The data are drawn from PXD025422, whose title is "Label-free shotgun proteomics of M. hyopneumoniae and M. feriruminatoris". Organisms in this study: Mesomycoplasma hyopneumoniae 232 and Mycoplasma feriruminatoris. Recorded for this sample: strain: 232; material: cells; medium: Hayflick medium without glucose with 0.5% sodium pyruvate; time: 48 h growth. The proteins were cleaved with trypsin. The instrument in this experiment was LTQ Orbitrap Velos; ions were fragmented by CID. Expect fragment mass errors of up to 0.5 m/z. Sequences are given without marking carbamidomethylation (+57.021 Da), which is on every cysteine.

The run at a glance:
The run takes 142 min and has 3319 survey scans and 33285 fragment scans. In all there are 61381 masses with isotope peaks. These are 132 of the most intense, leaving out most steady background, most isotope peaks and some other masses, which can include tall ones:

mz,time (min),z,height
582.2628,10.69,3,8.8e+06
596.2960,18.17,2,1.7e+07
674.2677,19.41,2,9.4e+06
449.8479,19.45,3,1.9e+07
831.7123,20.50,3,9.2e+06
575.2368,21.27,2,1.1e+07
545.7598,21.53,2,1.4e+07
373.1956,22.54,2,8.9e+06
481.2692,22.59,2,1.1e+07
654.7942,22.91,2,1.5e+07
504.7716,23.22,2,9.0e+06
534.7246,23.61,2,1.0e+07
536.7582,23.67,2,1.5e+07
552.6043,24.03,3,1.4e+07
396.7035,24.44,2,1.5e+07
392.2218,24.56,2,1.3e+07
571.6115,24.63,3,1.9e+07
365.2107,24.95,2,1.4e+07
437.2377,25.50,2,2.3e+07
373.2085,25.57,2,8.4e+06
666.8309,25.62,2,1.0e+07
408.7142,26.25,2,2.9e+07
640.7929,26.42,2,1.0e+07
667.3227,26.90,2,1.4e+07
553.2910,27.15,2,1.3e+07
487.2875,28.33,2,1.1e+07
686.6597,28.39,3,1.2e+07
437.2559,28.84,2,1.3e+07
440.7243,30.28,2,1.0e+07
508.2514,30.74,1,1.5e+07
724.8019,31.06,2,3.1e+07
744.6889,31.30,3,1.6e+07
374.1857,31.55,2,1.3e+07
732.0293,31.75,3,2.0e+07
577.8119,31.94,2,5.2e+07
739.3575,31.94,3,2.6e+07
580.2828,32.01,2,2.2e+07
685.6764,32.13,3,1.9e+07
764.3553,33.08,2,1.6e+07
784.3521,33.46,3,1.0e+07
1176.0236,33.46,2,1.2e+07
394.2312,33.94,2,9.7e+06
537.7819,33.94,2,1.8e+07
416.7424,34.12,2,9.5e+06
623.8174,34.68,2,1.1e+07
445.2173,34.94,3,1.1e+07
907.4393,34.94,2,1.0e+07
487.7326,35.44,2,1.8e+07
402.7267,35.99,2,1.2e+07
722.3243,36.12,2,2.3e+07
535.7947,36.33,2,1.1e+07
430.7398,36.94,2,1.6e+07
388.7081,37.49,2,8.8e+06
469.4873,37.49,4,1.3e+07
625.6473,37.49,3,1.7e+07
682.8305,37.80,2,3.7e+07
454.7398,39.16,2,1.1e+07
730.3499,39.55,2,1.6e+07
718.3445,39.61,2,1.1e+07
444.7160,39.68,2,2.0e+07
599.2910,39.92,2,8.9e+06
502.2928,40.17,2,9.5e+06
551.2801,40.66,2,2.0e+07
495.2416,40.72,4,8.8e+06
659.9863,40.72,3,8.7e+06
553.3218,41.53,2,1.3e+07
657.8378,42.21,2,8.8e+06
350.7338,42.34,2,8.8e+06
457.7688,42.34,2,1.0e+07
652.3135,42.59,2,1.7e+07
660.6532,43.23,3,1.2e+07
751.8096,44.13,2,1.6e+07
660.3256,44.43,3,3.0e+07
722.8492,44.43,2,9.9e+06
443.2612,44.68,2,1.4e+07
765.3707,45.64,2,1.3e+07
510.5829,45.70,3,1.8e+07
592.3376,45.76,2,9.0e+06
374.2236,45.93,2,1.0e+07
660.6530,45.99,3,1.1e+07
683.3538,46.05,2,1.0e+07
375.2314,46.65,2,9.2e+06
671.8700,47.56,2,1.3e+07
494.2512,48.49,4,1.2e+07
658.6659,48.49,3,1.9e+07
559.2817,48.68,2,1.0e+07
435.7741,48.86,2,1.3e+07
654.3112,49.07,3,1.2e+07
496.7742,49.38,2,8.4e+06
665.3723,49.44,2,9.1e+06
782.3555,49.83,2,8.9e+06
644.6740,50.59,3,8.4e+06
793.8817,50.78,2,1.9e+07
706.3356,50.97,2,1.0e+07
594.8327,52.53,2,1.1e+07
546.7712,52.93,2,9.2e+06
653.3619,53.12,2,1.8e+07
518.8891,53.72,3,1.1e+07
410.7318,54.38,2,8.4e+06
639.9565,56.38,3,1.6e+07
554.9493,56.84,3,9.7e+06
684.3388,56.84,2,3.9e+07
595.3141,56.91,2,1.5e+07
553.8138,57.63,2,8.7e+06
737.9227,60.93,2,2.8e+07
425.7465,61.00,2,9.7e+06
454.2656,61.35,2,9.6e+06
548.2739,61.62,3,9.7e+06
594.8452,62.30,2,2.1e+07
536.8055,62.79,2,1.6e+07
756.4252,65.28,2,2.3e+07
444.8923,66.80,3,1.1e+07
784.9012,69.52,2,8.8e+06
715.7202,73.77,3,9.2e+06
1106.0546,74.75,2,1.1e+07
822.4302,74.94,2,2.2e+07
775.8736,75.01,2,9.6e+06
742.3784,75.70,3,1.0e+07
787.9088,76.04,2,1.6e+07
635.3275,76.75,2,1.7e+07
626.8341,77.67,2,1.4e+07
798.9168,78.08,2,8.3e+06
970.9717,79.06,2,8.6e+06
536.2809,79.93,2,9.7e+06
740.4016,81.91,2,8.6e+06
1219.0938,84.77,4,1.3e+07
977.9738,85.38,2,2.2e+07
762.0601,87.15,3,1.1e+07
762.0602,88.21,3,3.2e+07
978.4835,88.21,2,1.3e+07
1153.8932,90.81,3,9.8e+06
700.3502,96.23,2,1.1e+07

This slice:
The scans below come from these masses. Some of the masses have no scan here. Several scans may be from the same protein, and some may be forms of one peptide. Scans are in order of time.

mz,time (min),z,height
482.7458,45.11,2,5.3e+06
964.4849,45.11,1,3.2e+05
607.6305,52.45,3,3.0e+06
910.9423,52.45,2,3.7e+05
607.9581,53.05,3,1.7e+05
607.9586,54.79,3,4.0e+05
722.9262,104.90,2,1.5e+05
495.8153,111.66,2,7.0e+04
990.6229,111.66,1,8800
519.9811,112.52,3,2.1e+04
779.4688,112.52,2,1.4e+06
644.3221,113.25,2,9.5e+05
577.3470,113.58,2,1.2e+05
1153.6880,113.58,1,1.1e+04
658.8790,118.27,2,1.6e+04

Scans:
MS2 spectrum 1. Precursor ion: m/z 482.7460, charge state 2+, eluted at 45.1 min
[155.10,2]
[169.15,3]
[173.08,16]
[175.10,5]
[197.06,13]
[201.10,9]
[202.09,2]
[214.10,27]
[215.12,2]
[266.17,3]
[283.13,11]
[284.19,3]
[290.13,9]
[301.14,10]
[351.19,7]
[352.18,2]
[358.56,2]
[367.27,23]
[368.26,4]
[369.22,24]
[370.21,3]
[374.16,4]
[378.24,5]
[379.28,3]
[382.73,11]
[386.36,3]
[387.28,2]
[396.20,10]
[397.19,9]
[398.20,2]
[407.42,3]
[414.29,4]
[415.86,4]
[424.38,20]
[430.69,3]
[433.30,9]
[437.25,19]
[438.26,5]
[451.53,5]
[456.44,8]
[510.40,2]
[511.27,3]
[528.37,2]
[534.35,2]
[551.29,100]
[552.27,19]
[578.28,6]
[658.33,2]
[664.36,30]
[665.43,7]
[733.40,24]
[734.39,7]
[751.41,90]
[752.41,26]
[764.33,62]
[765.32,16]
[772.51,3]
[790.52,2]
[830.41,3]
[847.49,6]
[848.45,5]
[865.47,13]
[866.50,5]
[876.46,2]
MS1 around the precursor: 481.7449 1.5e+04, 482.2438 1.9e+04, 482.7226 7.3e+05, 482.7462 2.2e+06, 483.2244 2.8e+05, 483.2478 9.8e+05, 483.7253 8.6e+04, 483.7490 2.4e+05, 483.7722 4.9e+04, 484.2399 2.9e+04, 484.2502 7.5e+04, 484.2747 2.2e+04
Sequence: VNSINFDR - 99%
Source protein: PB1 domain-containing protein (mhp683, Q5ZZM4, Mesomycoplasma hyopneumoniae)
Ion assignments:
175.10,y1
197.06,b2-NH3
214.10,b2
283.13,b3-H2O
290.13,y2
301.14,b3
367.27,y6-H2O++
396.20,b4-H2O
414.29,b4
424.38,y7-H2O++
433.30,y7++
437.25,y3
438.26,y3 13C
511.27,b5-NH3
528.37,b5
551.29,y4
552.27,y4 13C
658.33,b6-NH3
664.36,y5
665.43,y5 13C
733.40,y6-H2O
751.41,y6
752.41,y6 13C
772.51,b7-H2O
790.52,b7
847.49,y7-H2O
865.47,y7
866.50,y7 13C

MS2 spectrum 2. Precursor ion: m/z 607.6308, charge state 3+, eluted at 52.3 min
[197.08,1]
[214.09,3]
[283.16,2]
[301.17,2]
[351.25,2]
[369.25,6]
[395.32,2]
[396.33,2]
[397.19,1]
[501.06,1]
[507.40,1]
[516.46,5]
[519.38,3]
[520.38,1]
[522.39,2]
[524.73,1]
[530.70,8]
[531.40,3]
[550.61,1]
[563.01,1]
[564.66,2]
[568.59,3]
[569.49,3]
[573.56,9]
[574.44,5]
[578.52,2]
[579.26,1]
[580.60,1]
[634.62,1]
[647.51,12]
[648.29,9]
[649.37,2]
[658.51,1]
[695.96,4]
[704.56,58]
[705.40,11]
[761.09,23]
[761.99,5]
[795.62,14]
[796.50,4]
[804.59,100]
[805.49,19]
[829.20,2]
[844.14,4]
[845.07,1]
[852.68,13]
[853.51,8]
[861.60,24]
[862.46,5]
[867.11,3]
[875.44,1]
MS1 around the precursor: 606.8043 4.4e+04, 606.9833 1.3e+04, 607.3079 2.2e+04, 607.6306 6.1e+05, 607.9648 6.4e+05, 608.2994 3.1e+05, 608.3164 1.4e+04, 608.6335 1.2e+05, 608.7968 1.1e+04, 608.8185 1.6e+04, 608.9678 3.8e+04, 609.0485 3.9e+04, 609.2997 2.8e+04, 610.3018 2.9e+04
Relative to scan 1, this peptide measures about 856.39 Da heavier. Shared peaks include scan 1's b2 and b3. Moved by the same mass, divided by the ion's charge: that scan's y7++ to 861.60 (y14++ here).
Sequence: VNSINFDRNIEENEK - 99%
Source protein: PB1 domain-containing protein (mhp683, Q5ZZM4, Mesomycoplasma hyopneumoniae)
Ion assignments:
214.09,b2
283.16,b3-H2O
301.17,b3
516.46,y8++
519.38,y4
573.56,y9++
647.51,y10++
704.56,y11++
761.09,y12++
795.62,y13-H2O++
804.59,y13++
852.68,y14-H2O++ or y14-NH3++
861.60,y14++

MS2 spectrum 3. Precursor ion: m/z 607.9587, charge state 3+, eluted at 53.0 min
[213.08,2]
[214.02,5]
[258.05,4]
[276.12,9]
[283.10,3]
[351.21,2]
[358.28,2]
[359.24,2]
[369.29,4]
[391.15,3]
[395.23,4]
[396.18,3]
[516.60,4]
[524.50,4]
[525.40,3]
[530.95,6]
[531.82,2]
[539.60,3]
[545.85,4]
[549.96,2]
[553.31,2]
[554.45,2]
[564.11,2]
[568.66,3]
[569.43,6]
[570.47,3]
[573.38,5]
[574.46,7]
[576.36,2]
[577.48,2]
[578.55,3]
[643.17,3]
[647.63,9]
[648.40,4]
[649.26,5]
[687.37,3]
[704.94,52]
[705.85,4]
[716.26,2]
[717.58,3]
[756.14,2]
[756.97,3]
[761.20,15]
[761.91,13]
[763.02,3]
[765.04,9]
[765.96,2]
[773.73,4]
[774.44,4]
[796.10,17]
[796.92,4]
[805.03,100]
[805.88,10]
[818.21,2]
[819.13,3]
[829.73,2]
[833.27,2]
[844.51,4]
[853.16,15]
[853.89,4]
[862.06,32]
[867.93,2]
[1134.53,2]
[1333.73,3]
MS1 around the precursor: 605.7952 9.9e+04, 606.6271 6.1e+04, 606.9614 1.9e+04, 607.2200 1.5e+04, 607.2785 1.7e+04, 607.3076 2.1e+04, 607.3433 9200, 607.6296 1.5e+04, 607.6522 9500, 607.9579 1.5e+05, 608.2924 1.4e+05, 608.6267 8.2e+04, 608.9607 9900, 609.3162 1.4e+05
Relative to scan 2, this peptide measures about 0.98 Da heavier. Shared peaks include scan 2's b2, y8++, y10++, y11++, y12++, y13++ and y14++.
Sequence: VNSINFDRNIEEN(+0.98)EK - 99%
Source protein: PB1 domain-containing protein (mhp683, Q5ZZM4, Mesomycoplasma hyopneumoniae)
Ion assignments:
214.02,b2
258.05,y2-H2O
276.12,y2
283.10,b3-H2O
391.15,y3
516.60,y8++
574.46,y9++
647.63,y10++
649.26,y5
704.94,y11++
716.26,b12++
761.20,y12++
765.04,b13-H2O++
773.73,b13++
796.10,y13-H2O++
805.03,y13++
853.16,y14-H2O++ or y14-NH3++
862.06,y14++

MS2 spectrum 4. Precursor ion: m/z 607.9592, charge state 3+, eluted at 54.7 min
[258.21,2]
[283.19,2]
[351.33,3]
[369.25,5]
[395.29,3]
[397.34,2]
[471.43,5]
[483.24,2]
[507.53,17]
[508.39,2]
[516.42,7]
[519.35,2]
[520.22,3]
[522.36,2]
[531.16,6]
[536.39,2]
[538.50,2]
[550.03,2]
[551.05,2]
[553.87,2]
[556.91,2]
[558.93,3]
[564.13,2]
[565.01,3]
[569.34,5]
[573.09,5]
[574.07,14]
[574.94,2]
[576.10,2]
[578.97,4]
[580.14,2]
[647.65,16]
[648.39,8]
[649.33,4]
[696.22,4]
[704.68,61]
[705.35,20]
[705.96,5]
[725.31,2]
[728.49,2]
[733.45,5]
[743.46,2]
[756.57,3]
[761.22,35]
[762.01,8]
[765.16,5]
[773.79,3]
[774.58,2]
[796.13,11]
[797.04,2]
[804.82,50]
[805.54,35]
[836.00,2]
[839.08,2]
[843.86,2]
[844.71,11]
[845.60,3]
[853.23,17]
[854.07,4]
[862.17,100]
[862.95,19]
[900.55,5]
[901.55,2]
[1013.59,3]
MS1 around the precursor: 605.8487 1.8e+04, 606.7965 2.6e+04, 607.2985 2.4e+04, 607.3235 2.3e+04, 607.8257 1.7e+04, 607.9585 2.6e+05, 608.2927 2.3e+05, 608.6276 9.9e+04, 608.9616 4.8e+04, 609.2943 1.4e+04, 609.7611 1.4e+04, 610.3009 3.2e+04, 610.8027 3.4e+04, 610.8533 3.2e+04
Same precursor as scan 3, but 2 min later. The peaks in common include scan 3's y9++, y10++, y11++, y12++, y13++ and y14++.
Sequence: VNSINFDRNIEEN(+0.98)EK - 80%; or VNSINFDRN(+0.98)IEENEK - 10%; or VNSIN(+0.98)FDRNIEENEK - 5%
The fragments leave the site open.
Source protein: PB1 domain-containing protein (mhp683, Q5ZZM4, Mesomycoplasma hyopneumoniae)
Ion assignments, assuming the first:
283.19,b3-H2O
520.22,y4
574.07,y9++
647.65,y10++
704.68,y11++
761.22,y12++
796.13,y13-H2O++
804.82,y13++
853.23,y14-H2O++ or y14-NH3++
862.17,y14++

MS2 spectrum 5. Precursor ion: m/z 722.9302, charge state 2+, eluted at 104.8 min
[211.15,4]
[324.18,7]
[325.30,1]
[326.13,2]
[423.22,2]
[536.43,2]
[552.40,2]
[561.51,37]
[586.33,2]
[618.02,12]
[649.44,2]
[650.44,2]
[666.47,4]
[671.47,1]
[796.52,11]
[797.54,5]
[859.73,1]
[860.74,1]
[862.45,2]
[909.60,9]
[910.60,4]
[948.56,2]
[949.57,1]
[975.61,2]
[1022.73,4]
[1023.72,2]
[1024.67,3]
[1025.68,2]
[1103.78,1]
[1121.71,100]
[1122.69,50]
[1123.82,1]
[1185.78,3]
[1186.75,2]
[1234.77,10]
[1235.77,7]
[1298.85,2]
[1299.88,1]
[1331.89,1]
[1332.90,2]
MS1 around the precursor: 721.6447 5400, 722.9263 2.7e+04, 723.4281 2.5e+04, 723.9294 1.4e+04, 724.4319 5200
Sequence: IPIPDLPLYYLK - 99%
Source protein: PB1 domain-containing protein (mhp683, Q5ZZM4, Mesomycoplasma hyopneumoniae)
Ion assignments:
211.15,b2
324.18,b3
536.43,b5
561.51,y9++
618.02,y10++
649.44,b6
666.47,y11++
796.52,y6
797.54,y6 13C
909.60,y7
910.60,y7 13C
1022.73,b9
1023.72,b9 13C
1024.67,y8
1025.68,y8 13C
1121.71,y9
1122.69,y9 13C
1185.78,b10
1186.75,b10 13C
1234.77,y10
1235.77,y10 13C
1298.85,b11
1299.88,b11 13C

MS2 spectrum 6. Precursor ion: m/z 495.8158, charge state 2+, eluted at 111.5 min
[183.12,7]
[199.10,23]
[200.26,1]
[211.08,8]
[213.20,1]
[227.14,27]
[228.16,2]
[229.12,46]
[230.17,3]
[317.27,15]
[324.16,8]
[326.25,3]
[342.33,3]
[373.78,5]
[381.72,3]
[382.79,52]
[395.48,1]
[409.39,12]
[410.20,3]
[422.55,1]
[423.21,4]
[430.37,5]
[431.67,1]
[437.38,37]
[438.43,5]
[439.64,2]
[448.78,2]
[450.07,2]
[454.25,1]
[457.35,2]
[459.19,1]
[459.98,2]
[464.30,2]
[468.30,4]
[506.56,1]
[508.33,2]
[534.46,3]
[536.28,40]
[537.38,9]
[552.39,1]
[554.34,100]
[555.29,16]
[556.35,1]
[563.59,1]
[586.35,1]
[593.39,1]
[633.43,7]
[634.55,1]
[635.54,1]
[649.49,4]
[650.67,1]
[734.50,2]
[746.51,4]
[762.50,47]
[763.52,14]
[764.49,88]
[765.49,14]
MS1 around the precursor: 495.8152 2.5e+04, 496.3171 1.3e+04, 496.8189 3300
Sequence: LIPIPDLPL - 99%
Source protein: PB1 domain-containing protein (mhp683, Q5ZZM4, Mesomycoplasma hyopneumoniae)
Ion assignments:
199.10,a2
211.08,y2-H2O
227.14,b2
229.12,y2
324.16,b3
342.33,y3
409.39,a4
437.38,b4
438.43,b4 13C
534.46,b5
554.34,y5
555.29,y5 13C
746.51,y7-H2O
762.50,b7
763.52,b7 13C
764.49,y7
765.49,y7 13C

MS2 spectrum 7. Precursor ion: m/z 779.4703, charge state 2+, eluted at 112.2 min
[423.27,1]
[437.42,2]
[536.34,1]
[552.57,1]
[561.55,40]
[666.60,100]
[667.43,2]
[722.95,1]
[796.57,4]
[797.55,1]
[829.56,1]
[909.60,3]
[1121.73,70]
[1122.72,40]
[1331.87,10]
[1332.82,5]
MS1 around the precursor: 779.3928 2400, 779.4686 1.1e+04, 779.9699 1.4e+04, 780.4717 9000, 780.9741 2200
Relative to scan 5, the neutral mass is about 113.08 Da heavier. The peaks in common include scan 5's y6, y7, y9, y9++ and y11++. Moved by the same mass: scan 5's b3 to 437.42 (b4 here).
Sequence: LIPIPDLPLYYLK - 99%
Source protein: PB1 domain-containing protein (mhp683, Q5ZZM4, Mesomycoplasma hyopneumoniae)
Ion assignments:
423.27,y3
437.42,b4
561.55,y9++
666.60,y11++
796.57,y6
797.55,y6 13C
909.60,y7
1121.73,y9
1122.72,y9 13C
1331.87,y11
1332.82,y11 13C

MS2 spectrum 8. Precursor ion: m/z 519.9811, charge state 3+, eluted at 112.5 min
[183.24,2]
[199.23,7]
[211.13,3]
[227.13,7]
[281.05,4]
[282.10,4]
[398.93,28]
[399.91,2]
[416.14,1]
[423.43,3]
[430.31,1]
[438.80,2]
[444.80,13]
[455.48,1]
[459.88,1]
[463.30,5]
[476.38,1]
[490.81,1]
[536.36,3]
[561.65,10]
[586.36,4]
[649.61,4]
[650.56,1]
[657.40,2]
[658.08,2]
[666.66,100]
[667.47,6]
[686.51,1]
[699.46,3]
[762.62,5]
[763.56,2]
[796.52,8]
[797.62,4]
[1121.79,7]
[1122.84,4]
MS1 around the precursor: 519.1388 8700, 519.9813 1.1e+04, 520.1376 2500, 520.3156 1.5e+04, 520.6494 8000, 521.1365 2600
The same neutral mass as scan 7, in a different charge state and at about the same time. The peaks in common include scan 7's y3, y6, y9, y9++ and y11++.
Sequence: LIPIPDLPLYYLK - 99%
Source protein: PB1 domain-containing protein (mhp683, Q5ZZM4, Mesomycoplasma hyopneumoniae)
Ion assignments:
199.23,a2
227.13,b2
398.93,y6++
423.43,y3
561.65,y9++
586.36,y4
649.61,b6
650.56,b6 13C
657.40,y11-H2O++
666.66,y11++
699.46,y5
762.62,b7
763.56,b7 13C
796.52,y6
797.62,y6 13C
1121.79,y9
1122.84,y9 13C

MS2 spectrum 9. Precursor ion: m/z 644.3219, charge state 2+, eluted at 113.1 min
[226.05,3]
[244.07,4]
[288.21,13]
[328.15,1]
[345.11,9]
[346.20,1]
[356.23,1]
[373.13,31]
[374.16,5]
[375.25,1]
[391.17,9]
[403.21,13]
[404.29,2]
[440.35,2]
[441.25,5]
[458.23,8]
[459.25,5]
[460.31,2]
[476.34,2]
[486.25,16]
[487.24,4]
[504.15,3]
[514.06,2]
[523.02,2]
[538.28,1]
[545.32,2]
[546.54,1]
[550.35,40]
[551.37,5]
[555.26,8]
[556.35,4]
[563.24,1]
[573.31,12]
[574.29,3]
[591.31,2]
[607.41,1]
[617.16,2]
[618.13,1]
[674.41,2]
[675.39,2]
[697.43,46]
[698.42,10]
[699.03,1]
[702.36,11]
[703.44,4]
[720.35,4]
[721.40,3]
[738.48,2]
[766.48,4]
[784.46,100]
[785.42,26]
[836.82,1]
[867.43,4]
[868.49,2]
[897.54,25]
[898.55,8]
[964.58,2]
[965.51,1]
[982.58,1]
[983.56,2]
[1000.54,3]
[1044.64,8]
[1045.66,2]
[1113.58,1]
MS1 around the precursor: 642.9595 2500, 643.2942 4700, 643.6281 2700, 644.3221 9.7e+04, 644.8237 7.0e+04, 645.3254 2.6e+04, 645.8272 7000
Sequence: ENFLSFFDLR - 99%
Source protein: PB1 domain-containing protein (mhp683, Q5ZZM4, Mesomycoplasma hyopneumoniae)
Ion assignments:
226.05,b2-H2O
244.07,b2
288.21,y2
373.13,b3-H2O
391.17,b3
403.21,y3
404.29,y3 13C
476.34,a4
486.25,b4-H2O
504.15,b4
550.35,y4
551.37,y4 13C
573.31,b5-H2O
591.31,b5
697.43,y5
698.42,y5 13C
720.35,b6-H2O
766.48,y6-H2O
784.46,y6
785.42,y6 13C
867.43,b7-H2O
897.54,y7
898.55,y7 13C
1000.54,b8
1044.64,y8
1045.66,y8 13C
1113.58,b9

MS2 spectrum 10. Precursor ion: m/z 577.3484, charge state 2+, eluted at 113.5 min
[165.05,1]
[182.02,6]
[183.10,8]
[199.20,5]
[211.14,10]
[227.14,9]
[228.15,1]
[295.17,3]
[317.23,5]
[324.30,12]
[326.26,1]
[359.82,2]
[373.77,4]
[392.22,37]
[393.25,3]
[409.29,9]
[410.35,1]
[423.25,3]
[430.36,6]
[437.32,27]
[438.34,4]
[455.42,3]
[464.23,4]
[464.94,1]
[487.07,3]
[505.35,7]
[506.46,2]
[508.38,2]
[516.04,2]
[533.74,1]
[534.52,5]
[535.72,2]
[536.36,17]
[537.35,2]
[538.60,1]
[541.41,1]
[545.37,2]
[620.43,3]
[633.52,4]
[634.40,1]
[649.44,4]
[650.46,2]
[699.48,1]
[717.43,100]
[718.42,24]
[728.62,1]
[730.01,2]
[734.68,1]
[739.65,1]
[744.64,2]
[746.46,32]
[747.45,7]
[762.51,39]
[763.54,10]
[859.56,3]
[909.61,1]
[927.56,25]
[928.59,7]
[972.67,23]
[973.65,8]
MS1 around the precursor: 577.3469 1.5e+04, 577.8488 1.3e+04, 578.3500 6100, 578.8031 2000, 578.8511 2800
Against scan 6, this peptide measures about 163.07 Da heavier. Shared peaks include that scan's b2, b3, b4, b5 and b7. Shifted by that mass: scan 6's y2 to 392.22 (y3 here), y3 to 505.35 (y4 here), y5 to 717.43 (y6 here), y7 to 927.56 (y8 here).
Sequence: LIPIPDLPLY - 99%
Source protein: PB1 domain-containing protein (mhp683, Q5ZZM4, Mesomycoplasma hyopneumoniae)
Ion assignments:
182.02,y1
199.20,a2
227.14,b2
295.17,y2
324.30,b3
392.22,y3
393.25,y3 13C
409.29,a4
437.32,b4
438.34,b4 13C
505.35,y4
506.46,y4 13C
534.52,b5
620.43,y5
649.44,b6
650.46,b6 13C
717.43,y6
718.42,y6 13C
744.64,b7-H2O
762.51,b7
763.54,b7 13C
859.56,b8
927.56,y8
928.59,y8 13C
972.67,b9
973.65,b9 13C

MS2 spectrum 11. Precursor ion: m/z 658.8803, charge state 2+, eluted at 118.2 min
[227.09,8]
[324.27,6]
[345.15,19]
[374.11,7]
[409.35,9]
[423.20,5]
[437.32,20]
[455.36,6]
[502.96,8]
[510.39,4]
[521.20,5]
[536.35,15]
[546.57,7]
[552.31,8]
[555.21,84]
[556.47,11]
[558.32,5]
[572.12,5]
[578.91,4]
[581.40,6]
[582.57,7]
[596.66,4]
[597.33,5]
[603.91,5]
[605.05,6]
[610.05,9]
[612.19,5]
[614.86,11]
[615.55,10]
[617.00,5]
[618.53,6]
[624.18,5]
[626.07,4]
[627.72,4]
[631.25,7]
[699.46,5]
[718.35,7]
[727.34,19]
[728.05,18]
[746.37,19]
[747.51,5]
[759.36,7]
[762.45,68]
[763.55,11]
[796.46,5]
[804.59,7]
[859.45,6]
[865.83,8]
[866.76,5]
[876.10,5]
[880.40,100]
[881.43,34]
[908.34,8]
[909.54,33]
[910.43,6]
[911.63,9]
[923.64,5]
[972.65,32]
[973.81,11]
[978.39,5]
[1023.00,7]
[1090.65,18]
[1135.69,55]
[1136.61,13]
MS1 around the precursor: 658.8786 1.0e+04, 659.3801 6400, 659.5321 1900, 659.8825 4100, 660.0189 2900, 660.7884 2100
Relative to scan 10, the neutral mass is about 163.06 Da heavier. Shared peaks include that scan's b2, b3, b4, b7, b8 and b9. Shifted by that mass: scan 10's y1 to 345.15 (y2 here), y3 to 555.21 (y4 here), y6 to 880.40 (y7 here), y8 to 1090.65 (y9 here).
Sequence: LIPIPDLPLYY - 99%
Source protein: PB1 domain-containing protein (mhp683, Q5ZZM4, Mesomycoplasma hyopneumoniae)
Ion assignments:
227.09,b2
324.27,b3
345.15,y2
409.35,a4
437.32,b4
555.21,y4
762.45,b7
763.55,b7 13C
859.45,b8
880.40,y7
881.43,y7 13C
972.65,b9
973.81,b9 13C
1090.65,y9
1135.69,b10
1136.61,b10 13C

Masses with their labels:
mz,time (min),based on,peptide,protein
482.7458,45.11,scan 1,VNSINFDR,mhp683
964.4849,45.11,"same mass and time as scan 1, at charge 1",VNSINFDR,mhp683
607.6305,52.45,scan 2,VNSINFDRNIEENEK,mhp683
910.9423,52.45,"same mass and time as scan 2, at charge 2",VNSINFDRNIEENEK,mhp683
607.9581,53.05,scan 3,VNSINFDRNIEEN(+0.98)EK,mhp683
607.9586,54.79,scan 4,VNSINFDRNIEEN(+0.98)EK (site uncertain),mhp683
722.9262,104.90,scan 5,IPIPDLPLYYLK,mhp683
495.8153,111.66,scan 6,LIPIPDLPL,mhp683
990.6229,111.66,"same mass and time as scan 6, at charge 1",LIPIPDLPL,mhp683
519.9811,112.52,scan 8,LIPIPDLPLYYLK,mhp683
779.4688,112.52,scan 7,LIPIPDLPLYYLK,mhp683
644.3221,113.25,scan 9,ENFLSFFDLR,mhp683
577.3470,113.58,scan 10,LIPIPDLPLY,mhp683
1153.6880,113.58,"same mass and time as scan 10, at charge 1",LIPIPDLPLY,mhp683
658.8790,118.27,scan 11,LIPIPDLPLYY,mhp683

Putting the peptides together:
- Scans 1, 2, 3, 4, 5, 6, 7, 8, 9, 10 and 11: 8 peptides of PB1 domain-containing protein (mhp683, Q5ZZM4, Mesomycoplasma hyopneumoniae). These scans cover residues 426-435 and 438-465 of its 1194 residues.